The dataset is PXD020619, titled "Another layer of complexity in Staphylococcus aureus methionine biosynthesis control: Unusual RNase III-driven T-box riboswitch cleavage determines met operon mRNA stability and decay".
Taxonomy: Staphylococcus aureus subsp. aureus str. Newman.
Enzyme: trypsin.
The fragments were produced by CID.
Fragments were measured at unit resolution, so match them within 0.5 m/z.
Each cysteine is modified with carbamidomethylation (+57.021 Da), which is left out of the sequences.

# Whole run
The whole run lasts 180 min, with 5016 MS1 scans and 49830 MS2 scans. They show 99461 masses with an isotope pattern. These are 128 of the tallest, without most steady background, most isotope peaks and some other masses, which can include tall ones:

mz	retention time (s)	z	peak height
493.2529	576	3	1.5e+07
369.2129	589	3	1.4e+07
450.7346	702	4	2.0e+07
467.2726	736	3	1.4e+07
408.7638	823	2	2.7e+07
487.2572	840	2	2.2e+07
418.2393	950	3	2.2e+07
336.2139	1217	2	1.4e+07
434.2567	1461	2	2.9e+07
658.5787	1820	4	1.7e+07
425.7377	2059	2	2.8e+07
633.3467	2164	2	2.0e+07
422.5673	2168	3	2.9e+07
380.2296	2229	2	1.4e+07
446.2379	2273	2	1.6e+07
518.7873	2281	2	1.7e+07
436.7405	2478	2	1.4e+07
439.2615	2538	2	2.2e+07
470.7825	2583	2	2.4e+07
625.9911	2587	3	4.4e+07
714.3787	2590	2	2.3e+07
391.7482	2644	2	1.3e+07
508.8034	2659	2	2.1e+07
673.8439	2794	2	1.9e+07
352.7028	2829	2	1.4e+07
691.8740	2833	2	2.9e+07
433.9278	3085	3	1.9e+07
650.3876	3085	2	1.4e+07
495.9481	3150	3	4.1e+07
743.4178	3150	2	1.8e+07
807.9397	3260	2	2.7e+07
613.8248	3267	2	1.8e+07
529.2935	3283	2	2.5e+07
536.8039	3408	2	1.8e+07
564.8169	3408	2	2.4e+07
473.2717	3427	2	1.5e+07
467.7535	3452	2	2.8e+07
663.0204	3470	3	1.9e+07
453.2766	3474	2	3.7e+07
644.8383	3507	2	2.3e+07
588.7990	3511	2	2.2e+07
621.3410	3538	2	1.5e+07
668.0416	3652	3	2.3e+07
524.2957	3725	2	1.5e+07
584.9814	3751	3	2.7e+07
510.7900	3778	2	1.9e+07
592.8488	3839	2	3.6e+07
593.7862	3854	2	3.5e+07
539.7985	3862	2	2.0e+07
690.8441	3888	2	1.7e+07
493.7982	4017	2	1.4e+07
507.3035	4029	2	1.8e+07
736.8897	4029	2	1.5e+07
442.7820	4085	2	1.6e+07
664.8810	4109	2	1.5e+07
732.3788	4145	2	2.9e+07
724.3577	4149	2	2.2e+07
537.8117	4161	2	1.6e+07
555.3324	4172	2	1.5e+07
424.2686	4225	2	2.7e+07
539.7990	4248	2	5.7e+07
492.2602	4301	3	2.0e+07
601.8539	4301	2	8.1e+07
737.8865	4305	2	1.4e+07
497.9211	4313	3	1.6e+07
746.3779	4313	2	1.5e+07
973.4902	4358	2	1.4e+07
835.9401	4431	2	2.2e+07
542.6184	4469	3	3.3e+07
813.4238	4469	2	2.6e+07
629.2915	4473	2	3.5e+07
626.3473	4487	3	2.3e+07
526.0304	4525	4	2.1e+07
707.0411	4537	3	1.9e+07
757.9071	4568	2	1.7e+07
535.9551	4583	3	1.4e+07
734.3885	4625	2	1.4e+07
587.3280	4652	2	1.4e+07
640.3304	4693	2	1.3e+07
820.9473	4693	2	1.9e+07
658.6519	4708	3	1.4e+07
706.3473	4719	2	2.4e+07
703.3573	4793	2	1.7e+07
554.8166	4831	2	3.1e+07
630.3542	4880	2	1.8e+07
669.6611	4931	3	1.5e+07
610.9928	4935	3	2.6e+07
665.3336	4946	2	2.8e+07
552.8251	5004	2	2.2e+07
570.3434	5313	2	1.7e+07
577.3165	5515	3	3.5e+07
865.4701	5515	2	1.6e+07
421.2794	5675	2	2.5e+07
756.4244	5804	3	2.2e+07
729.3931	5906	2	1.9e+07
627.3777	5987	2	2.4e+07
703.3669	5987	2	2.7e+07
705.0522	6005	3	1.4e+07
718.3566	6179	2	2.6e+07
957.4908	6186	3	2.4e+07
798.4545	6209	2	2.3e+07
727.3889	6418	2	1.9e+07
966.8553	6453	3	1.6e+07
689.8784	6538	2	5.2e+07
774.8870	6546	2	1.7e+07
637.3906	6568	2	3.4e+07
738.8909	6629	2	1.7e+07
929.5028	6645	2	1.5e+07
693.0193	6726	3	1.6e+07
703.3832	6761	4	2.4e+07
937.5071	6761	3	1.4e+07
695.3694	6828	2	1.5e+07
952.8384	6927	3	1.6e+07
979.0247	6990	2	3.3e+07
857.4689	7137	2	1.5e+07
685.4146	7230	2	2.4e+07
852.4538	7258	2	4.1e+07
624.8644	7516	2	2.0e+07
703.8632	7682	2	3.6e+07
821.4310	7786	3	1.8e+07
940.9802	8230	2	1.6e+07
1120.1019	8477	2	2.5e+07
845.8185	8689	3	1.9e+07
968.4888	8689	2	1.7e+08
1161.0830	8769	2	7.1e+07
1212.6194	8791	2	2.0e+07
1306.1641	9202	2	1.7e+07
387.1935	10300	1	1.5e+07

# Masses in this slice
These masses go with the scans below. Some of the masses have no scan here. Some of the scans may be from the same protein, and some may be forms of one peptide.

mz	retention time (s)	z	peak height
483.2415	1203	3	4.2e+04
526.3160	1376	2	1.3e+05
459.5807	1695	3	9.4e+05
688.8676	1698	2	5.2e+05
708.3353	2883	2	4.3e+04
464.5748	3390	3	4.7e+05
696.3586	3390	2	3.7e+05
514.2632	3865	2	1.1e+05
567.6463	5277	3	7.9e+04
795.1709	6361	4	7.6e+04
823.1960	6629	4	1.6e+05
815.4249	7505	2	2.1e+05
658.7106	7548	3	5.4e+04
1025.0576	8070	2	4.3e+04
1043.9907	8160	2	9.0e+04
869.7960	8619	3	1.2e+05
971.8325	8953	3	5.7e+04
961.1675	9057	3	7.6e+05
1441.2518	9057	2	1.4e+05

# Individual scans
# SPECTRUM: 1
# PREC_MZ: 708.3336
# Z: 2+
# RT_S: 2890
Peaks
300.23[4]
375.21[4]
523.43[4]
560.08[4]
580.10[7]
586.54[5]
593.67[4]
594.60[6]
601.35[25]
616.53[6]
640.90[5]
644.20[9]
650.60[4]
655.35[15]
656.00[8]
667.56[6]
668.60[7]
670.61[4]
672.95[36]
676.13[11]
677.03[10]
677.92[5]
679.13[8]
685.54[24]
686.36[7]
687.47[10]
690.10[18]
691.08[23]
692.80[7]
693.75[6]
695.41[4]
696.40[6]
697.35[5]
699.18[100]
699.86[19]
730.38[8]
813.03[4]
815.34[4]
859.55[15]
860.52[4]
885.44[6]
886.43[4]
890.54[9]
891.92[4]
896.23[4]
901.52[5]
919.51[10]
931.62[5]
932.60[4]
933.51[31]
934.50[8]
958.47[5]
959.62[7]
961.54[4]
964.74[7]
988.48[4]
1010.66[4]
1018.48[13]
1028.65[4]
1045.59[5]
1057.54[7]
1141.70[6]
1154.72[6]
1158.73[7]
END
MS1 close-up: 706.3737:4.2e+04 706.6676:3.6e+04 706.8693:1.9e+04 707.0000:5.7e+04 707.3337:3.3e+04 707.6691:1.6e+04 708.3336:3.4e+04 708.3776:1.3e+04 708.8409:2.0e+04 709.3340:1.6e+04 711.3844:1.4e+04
Candidate: QELGEEEPELSR [confident, 99%]
What each peak is: 375.21 = y3, 601.35 = y5, 730.38 = y6, 859.55 = y7, 988.48 = y8, 1045.59 = y9, 1158.73 = y10, 644.20 = y11(2+), 815.34 = b7, 1154.72 = b10, 699.18 = precursor-18(2+), 860.52 = y7 iso1

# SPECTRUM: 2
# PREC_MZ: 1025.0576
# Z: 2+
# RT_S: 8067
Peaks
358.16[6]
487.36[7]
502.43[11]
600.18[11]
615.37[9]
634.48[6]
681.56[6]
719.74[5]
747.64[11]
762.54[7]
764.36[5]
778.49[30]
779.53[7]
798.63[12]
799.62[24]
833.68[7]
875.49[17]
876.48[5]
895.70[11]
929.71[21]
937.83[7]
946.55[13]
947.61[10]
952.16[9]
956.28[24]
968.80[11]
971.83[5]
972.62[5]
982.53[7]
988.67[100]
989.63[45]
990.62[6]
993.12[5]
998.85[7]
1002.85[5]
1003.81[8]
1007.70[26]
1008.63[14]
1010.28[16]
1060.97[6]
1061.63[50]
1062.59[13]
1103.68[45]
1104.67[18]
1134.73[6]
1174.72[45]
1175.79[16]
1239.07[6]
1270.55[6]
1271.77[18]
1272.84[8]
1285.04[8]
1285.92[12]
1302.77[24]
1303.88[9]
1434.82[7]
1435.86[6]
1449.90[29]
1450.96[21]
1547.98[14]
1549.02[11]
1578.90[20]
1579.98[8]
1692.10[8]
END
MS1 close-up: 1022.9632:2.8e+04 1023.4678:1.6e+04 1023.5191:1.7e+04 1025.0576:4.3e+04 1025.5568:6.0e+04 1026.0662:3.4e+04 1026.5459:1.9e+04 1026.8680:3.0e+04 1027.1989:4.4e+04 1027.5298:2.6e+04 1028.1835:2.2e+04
Candidate: LPFIEFQADPIYINQIK [confident, 99%]
What each peak is: 502.43 = y4, 615.37 = y5, 778.49 = y6, 988.67 = y8, 1103.68 = y9, 1174.72 = y10, 1302.77 = y11, 1449.90 = y12, 1578.90 = y13, 1692.10 = y14, 968.80 = y16(2+), 358.16 = b3, 747.64 = b6, 875.49 = b7, 946.55 = b8, 1061.63 = b9, 1271.77 = b11, 1434.82 = b12, 1547.98 = b13, 779.53 = y6 iso1, 876.48 = b7 iso1, 947.61 = b8 iso1, 989.63 = y8 iso1, 1062.59 = b9 iso1, 1104.67 = y9 iso1, 1175.79 = y10 iso1, 1272.84 = b11 iso1, 1303.88 = y11 iso1, 1435.86 = b12 iso1, 1450.96 = y12 iso1, 1549.02 = b13 iso1, 1579.98 = y13 iso1

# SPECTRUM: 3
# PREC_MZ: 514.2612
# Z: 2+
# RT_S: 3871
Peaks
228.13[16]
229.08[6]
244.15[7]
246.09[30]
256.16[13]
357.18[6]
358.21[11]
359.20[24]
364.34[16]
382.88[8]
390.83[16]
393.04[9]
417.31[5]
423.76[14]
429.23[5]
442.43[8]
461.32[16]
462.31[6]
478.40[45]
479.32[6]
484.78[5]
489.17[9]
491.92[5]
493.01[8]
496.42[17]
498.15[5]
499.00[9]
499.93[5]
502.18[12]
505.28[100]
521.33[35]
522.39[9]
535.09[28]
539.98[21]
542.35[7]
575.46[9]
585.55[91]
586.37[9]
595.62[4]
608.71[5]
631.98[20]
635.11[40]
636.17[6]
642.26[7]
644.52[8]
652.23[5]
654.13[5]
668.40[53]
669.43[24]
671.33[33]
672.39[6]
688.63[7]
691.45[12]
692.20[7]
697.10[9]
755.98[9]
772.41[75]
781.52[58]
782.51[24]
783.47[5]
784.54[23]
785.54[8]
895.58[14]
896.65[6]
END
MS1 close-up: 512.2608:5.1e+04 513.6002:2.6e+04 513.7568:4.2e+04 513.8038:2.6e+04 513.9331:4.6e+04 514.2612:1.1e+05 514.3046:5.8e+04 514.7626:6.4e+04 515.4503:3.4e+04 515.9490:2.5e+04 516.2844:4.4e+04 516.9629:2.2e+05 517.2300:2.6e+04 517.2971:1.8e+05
Candidate: MNLFYNPK at M+1 [probable, 90%]
What each peak is: 244.15 = y2, 358.21 = y3, 521.33 = y4, 668.40 = y5, 781.52 = y6, 895.58 = y7, 246.09 = b2, 359.20 = b3, 228.13 = b2-18, 522.39 = y4 iso1, 782.51 = y6 iso1, 896.65 = y7 iso1

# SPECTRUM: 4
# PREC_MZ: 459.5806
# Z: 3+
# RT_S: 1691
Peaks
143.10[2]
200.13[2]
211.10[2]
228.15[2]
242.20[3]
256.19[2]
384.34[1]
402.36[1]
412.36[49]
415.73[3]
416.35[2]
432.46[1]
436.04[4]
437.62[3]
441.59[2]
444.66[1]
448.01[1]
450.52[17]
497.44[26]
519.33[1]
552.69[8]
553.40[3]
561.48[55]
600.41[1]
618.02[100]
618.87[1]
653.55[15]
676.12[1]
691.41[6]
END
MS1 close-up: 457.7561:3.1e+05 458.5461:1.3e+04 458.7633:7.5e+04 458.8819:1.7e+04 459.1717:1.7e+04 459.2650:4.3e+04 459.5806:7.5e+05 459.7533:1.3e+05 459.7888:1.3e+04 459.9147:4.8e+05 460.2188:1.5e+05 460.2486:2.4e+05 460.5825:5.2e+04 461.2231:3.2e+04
Candidate: AAIQYAIDNNRK [confident, 99%]
What each peak is: 415.73 = y7(2+), 497.44 = y8(2+), 561.48 = y9(2+), 618.02 = y10(2+), 412.36 = y10(3+), 653.55 = y11(2+), 436.04 = y11(3+), 256.19 = b3

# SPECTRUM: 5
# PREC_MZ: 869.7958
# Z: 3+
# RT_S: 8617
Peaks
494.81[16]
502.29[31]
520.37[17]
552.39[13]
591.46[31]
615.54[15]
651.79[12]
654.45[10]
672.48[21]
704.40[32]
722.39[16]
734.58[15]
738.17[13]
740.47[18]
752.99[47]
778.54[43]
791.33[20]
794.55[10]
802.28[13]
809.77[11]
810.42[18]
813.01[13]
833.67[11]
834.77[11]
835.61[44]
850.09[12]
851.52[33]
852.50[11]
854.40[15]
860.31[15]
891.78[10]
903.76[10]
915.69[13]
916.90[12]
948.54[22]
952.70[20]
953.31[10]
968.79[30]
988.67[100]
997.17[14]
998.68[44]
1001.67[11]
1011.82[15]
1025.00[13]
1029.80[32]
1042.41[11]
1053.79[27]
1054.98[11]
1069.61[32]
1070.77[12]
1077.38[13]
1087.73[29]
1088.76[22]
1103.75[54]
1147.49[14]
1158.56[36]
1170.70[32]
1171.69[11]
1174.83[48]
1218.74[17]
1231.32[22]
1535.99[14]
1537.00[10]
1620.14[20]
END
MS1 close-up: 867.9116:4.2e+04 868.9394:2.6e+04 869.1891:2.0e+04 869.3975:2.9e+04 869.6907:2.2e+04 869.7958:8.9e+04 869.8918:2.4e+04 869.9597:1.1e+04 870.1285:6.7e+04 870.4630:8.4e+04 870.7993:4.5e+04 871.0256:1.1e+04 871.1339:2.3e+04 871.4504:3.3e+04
Relative to scan 2, this peptide measures about 558.26 Da heavier. The peaks in common include scan 2's y4, y5, y6, y8, y9 and y16(2+).
Candidate: DDVTKLPFIEFQADPIYINQIK [confident, 99%]
What each peak is: 502.29 = y4, 615.54 = y5, 778.54 = y6, 891.78 = y7, 988.67 = y8, 1103.75 = y9, 552.39 = y9(2+), 968.79 = y16(2+), 672.48 = b6, 1029.80 = b9, 1158.56 = b10, 752.99 = b13(2+), 810.42 = b14(2+), 915.69 = b16(2+), 997.17 = b17(2+), 1053.79 = b18(2+), 1231.32 = b21(2+), 654.45 = b6-18, 850.09 = b15-18(2+), 1001.67 = a9, 1174.83 = y10 or b20(2+)

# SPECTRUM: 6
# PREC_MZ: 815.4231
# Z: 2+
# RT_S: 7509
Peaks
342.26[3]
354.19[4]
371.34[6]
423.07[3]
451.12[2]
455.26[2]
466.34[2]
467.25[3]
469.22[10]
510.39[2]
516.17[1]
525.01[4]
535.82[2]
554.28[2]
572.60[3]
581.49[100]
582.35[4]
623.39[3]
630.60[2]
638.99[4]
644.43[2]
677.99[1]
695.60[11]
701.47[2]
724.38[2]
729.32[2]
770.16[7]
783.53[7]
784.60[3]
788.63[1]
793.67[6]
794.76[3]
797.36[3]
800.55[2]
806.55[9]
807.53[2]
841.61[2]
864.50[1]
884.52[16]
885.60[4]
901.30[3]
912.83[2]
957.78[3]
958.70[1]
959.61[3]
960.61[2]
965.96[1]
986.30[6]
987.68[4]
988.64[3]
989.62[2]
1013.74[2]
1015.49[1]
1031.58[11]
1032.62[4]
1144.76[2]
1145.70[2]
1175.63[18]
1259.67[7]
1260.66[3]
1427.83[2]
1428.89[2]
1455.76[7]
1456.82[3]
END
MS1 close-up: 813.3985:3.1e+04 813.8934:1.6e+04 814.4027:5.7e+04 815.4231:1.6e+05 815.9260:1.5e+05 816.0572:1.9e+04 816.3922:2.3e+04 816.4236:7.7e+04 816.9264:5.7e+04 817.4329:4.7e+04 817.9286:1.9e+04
Candidate: (pyro)-QELDLFTCLRPVR [confident, 99%]
What each peak is: 371.34 = y3, 525.01 = y8(2+), 581.49 = y9(2+), 638.99 = y10(2+), 695.60 = y11(2+), 354.19 = b3, 469.22 = b4, 582.35 = b5, 1455.76 = b12, 510.39 = y4-17, 623.39 = y5-17, 783.53 = y6-17, 884.52 = y7-17, 1031.58 = y8-17, 1144.76 = y9-17, 554.28 = a5, 1427.83 = a12, 806.55 = precursor-18(2+), 784.60 = y6-17 iso1, 885.60 = y7-17 iso1, 1032.62 = y8-17 iso1, 1145.70 = y9-17 iso1, 1456.82 = b12 iso1

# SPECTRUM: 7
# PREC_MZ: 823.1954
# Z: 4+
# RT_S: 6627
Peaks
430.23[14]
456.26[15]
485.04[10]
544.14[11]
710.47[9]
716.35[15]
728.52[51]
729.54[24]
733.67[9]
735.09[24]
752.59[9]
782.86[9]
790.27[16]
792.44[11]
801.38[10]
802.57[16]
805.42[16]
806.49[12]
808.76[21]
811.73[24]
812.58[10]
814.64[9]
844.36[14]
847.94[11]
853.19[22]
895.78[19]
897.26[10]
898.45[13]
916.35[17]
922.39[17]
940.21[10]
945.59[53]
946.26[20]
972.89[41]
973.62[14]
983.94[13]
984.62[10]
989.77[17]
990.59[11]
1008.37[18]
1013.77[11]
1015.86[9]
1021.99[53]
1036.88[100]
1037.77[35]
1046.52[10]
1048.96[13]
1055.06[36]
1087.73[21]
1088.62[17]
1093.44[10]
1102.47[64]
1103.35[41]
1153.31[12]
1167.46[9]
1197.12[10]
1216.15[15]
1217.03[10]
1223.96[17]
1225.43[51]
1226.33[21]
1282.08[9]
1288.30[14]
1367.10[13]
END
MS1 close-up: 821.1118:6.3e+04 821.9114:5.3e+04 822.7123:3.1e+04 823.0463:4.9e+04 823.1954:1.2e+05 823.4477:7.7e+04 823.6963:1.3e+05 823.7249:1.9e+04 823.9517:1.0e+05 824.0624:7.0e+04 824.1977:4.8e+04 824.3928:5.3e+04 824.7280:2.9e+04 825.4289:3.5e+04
Candidate: KVIDFLQNEMGATNIRFPETSGIGIKPVSK [confident, 99%]
What each peak is: 430.23 = y4, 728.52 = y7, 898.45 = y9, 808.76 = y15(2+), 922.39 = y17(2+), 972.89 = y18(2+), 1008.37 = y19(2+), 1036.88 = y20(2+), 1223.96 = y23(2+), 945.59 = y26(3+), 1021.99 = y28(3+), 1055.06 = y29(3+), 456.26 = b4, 716.35 = b6, 844.36 = b7, 1087.73 = b9, 916.35 = b16(2+), 989.77 = b17(2+), 1153.31 = b20(2+), 1225.43 = b22(2+), 1367.10 = b25(2+), 710.47 = y7-18, 1102.47 = b19(2+) or y21(2+), 729.54 = y7 iso1, 1088.62 = b9 iso1

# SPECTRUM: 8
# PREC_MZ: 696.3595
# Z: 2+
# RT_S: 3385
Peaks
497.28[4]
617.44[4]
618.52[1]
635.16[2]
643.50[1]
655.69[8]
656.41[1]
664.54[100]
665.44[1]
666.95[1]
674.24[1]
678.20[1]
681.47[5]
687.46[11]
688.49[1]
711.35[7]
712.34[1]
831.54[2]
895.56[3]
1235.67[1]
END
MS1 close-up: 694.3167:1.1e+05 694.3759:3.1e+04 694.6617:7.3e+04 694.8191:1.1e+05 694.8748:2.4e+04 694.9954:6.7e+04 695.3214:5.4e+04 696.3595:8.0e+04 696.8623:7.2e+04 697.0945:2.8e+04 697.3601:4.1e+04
Candidate: RPQDVDM(ox)VIFR [probable, 90%]
What each peak is: 681.47 = y5, 895.56 = y7, 497.28 = b4, 711.35 = b6, 664.54 = y5-17, 687.46 = precursor-18(2+), 665.44 = y5-17 iso1, 712.34 = b6 iso1

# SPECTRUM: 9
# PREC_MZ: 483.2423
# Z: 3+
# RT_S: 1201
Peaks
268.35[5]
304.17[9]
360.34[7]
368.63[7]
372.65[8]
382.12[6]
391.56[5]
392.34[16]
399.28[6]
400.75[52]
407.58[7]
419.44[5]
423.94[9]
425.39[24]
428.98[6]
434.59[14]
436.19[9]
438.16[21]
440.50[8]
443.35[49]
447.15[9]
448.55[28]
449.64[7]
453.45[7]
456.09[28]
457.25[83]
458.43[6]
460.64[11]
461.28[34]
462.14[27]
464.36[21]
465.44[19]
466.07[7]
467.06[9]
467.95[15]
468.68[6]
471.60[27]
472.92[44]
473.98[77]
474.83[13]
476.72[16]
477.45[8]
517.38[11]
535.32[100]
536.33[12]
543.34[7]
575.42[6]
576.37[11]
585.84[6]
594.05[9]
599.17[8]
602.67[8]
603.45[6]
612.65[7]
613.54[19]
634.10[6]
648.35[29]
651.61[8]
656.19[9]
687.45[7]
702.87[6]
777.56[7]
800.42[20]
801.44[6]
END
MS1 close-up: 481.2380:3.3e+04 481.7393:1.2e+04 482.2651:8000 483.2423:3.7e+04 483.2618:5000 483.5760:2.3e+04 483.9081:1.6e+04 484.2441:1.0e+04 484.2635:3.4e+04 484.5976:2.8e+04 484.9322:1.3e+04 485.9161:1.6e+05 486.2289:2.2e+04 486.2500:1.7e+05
Candidate: unassigned

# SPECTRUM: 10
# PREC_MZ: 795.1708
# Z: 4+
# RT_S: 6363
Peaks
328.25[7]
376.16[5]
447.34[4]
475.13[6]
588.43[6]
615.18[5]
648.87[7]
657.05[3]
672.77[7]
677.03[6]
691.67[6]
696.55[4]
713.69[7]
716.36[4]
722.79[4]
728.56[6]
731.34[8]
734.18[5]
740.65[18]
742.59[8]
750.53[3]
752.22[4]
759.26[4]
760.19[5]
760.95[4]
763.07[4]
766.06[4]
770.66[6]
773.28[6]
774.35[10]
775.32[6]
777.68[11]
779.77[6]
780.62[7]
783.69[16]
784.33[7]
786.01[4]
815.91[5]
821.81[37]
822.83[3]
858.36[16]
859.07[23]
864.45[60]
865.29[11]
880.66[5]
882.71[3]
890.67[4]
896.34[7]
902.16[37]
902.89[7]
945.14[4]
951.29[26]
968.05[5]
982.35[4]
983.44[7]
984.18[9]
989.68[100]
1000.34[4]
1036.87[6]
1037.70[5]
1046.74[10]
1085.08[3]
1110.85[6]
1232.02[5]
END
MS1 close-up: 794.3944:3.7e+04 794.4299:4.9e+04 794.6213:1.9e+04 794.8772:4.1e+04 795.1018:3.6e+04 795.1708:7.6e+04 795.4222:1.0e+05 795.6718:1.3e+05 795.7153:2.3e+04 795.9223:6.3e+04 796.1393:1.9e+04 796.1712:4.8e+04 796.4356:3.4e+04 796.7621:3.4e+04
Candidate: VIDFLQNEM(ox)GATNIRFPETSGIGIKPVSK [confident, 99%]
What each peak is: 728.56 = y7, 740.65 = y21(3+), 783.69 = y22(3+), 821.81 = y23(3+), 864.45 = y24(3+), 902.16 = y25(3+), 951.29 = y26(3+), 328.25 = b3, 475.13 = b4, 588.43 = b5, 716.36 = b6, 1046.74 = b18(2+), 880.66 = y9-18, 777.68 = y22-18(3+), 858.36 = y24-18(3+)

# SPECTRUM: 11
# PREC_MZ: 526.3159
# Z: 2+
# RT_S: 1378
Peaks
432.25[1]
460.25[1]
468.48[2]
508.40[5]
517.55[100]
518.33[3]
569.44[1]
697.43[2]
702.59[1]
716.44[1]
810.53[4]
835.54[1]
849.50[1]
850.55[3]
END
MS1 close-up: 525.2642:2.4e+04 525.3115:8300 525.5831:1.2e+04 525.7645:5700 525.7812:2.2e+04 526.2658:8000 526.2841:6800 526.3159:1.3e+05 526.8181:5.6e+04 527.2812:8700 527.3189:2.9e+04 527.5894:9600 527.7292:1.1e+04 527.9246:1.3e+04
Candidate: QILQHLATK [confident, 99%]
What each peak is: 810.53 = y7, 517.55 = precursor-18(2+)

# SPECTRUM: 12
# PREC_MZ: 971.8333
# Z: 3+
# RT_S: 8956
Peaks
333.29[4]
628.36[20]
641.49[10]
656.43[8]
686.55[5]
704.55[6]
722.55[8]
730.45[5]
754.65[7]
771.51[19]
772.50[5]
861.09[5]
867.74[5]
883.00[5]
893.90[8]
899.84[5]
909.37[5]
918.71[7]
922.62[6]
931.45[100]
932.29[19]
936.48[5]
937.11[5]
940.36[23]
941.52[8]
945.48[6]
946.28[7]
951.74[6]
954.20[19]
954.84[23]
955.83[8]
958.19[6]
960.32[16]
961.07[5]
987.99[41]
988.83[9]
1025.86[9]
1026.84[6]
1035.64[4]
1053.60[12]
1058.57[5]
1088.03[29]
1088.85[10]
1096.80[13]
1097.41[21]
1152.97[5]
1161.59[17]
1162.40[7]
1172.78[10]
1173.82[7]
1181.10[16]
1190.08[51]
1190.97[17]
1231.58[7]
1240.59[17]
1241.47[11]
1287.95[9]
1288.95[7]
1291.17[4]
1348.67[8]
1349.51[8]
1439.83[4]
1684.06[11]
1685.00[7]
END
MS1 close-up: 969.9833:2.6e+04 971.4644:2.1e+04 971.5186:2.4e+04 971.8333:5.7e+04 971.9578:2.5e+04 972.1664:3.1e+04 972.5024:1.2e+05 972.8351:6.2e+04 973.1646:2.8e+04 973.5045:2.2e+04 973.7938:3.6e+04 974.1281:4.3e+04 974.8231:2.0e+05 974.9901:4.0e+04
Candidate: AFDTTGEW(diox)LPQETLDTIKEYLIAVK [possible, 40%]
What each peak is: 931.45 = y16(2+), 987.99 = y17(2+), 1096.80 = y18(2+), 1161.59 = y19(2+), 1190.08 = y20(2+), 1240.59 = y21(2+), 1348.67 = y23(2+), 940.36 = b8, 1053.60 = b9, 704.55 = b12(2+), 945.48 = y8-18, 1058.57 = y9-18, 1088.03 = y18-17(2+) or y18-18(2+), 1181.10 = y20-17(2+) or y20-18(2+), 941.52 = b8 iso1

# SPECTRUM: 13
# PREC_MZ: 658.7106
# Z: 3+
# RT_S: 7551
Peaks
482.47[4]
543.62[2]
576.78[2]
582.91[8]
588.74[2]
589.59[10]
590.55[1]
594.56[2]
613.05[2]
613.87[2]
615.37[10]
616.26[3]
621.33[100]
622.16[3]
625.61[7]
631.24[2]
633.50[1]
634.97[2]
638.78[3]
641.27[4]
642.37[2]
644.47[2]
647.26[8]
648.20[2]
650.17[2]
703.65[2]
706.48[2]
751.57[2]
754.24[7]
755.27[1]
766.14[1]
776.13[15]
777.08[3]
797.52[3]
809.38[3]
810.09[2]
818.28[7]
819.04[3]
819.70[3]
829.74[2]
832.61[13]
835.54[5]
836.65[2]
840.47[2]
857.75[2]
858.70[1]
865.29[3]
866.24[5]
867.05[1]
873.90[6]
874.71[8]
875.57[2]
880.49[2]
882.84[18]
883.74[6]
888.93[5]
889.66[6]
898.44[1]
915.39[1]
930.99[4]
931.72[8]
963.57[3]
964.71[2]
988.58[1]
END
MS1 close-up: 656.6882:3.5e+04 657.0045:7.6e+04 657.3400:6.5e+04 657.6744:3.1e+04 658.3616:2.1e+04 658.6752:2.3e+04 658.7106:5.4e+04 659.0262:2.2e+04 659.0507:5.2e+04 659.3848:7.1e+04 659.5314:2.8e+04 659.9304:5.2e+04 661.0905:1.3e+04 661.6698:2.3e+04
Candidate: LPQETLDTIKEYLIAVK [confident, 99%]
What each peak is: 835.54 = y7, 963.57 = y8, 482.47 = y8(2+), 589.59 = y10(2+), 882.84 = y15(2+), 930.99 = y16(2+), 621.33 = y16(3+), 797.52 = b7, 634.97 = b11(2+), 582.91 = y15-18(3+), 615.37 = y16-18(3+) or y16-17(3+), 836.65 = y7 iso1, 964.71 = y8 iso1

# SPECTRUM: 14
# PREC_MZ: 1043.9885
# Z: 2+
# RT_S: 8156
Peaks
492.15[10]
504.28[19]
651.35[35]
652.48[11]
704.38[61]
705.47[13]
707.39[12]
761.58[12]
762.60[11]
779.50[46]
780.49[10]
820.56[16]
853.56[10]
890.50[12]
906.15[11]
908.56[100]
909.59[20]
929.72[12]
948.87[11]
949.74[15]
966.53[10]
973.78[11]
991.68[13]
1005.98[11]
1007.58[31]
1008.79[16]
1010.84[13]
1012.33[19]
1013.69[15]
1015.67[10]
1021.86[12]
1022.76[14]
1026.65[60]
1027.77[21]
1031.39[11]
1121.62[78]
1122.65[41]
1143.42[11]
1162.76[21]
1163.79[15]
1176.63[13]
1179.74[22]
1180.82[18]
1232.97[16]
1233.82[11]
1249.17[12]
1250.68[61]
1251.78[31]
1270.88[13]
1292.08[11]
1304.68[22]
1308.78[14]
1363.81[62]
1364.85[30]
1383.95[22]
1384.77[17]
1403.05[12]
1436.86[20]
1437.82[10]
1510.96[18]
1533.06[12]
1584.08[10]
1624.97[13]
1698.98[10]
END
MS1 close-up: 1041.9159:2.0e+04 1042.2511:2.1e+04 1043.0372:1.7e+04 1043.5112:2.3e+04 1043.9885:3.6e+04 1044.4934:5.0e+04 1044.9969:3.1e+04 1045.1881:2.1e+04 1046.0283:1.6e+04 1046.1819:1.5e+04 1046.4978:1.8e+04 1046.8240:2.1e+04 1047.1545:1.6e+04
Candidate: VNDIIDIQEDDIPDWMR [probable, 90%]
What each peak is: 492.15 = y3, 704.38 = y5, 1176.63 = y9, 1304.68 = y10, 1383.95 = b12, 705.47 = y5 iso1, 1384.77 = b12 iso1

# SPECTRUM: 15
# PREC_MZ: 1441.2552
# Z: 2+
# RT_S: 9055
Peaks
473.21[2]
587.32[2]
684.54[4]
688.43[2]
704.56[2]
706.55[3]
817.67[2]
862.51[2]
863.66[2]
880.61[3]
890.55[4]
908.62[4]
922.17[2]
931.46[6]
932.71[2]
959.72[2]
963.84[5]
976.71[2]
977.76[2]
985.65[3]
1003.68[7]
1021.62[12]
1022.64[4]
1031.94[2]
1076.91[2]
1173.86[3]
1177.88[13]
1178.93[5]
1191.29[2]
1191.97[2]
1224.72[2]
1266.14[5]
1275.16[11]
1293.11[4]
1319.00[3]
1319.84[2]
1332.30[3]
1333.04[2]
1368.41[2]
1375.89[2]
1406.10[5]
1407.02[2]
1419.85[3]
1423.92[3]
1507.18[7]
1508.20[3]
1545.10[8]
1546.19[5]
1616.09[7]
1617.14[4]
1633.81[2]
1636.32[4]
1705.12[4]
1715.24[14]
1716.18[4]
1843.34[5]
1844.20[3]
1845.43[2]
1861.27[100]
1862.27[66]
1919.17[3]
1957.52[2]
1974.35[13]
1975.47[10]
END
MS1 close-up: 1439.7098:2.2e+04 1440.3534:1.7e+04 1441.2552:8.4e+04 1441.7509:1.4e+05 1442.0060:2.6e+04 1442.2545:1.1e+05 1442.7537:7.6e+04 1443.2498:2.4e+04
Relative to scan 13, the neutral mass is about 907.39 Da heavier. The peaks in common include that scan's y8 and y16(2+). Shifted by that mass: scan 13's b7 to 1705.12 (b15 here).
Candidate: AFDTTGEWLPQETLDTIKEYLIAVK [probable, 90%]
What each peak is: 706.55 = y6, 963.84 = y8, 1076.91 = y9, 1177.88 = y10, 1293.11 = y11, 1507.18 = y13, 1636.32 = y14, 1861.27 = y16, 931.46 = y16(2+), 1974.35 = y17, 1173.86 = y20(2+), 1275.16 = y22(2+), 908.62 = b8, 1021.62 = b9, 1375.89 = b12, 1705.12 = b15, 1919.17 = b17, 817.67 = y7-18, 1843.34 = y16-18, 704.56 = b7-18, 890.55 = b8-18, 1003.68 = b9-18, 880.61 = a8, 1022.64 = b9 iso1, 1178.93 = y10 iso1, 1508.20 = y13 iso1, 1862.27 = y16 iso1, 1975.47 = y17 iso1

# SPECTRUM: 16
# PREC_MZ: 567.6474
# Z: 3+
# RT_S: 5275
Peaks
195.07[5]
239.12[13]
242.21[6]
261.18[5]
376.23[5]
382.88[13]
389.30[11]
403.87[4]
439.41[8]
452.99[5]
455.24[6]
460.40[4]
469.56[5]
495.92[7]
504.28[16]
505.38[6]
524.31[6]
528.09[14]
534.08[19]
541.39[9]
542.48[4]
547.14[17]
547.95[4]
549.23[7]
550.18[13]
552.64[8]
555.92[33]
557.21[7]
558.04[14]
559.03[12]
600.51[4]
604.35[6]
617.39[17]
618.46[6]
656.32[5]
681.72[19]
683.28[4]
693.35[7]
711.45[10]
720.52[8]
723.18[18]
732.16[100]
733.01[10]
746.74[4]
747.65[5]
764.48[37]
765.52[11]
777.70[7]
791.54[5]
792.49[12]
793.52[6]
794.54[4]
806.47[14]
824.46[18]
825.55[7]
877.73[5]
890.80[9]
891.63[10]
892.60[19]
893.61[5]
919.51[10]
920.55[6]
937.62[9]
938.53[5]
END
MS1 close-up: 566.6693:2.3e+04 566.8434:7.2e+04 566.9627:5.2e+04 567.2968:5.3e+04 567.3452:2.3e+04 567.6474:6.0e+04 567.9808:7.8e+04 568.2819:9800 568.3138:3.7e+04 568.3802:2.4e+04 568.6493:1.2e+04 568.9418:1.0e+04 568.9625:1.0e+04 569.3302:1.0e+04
Candidate: THTLEELIFLDKNK [confident, 99%]
What each peak is: 261.18 = y2, 389.30 = y3, 504.28 = y4, 617.39 = y5, 764.48 = y6, 382.88 = y6(2+), 439.41 = y7(2+), 495.92 = y8(2+), 681.72 = y11(2+), 732.16 = y12(2+), 239.12 = b2, 711.45 = b6, 824.46 = b7, 937.62 = b8, 723.18 = y12-18(2+), 693.35 = b6-18, 806.47 = b7-18, 919.51 = b8-18, 534.08 = y13(3+) or b9-18(2+), 505.38 = y4 iso1, 618.46 = y5 iso1, 765.52 = y6 iso1, 825.55 = b7 iso1, 920.55 = b8-18 iso1, 938.53 = b8 iso1

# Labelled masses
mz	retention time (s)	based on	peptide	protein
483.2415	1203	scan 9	unlabelled	-
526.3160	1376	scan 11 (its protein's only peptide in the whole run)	QILQHLATK	UvrB/UvrC motif domain protein (A0A0H3K763) (rests on one peptide)
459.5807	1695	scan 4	AAIQYAIDNNRK	icd
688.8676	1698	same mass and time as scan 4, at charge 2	AAIQYAIDNNRK	icd
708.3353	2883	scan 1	QELGEEEPELSR	Uncharacterized protein (A0A0H3KC30)
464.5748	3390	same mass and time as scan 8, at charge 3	RPQDVDM(ox)VIFR	icd
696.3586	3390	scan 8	RPQDVDM(ox)VIFR	icd
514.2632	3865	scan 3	MNLFYNPK at M+1	Uncharacterized protein (A0A0H3KDC8)
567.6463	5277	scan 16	THTLEELIFLDKNK	Uncharacterized protein (A0A0H3K6P7)
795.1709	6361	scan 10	VIDFLQNEM(ox)GATNIRFPETSGIGIKPVSK	icd
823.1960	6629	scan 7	KVIDFLQNEMGATNIRFPETSGIGIKPVSK	icd
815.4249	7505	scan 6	(pyro)-QELDLFTCLRPVR	icd
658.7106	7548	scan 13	LPQETLDTIKEYLIAVK	icd
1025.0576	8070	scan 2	LPFIEFQADPIYINQIK	Uncharacterized protein (A0A0H3KEX5)
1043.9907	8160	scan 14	VNDIIDIQEDDIPDWMR	Uncharacterized protein (A0A0H3KC30)
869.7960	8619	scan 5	DDVTKLPFIEFQADPIYINQIK	Uncharacterized protein (A0A0H3KEX5)
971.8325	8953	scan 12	AFDTTGEW(diox)LPQETLDTIKEYLIAVK (only a guess)	icd, if the peptide is right
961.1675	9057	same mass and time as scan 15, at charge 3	AFDTTGEWLPQETLDTIKEYLIAVK	icd
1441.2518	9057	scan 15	AFDTTGEWLPQETLDTIKEYLIAVK	icd

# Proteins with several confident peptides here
- Scans 1 and 14: 2 peptides of Uncharacterized protein (NWMN_0946, A0A0H3KC30). These scans cover residues 225-236 and 284-300 of its 431 residues.
- Scans 2 and 5: 2 peptides of Uncharacterized protein (NWMN_0641, A0A0H3KEX5). These scans cover residues 172-193 of its 288 residues.
- Scans 4, 6, 7, 8, 10, 13 and 15: 7 peptides of Isocitrate dehydrogenase [NADP] (icd, P65099). These scans cover residues 66-90, 110-122, 133-143, 164-193 and 202-213 of its 422 residues. Scan 12 may belong here too.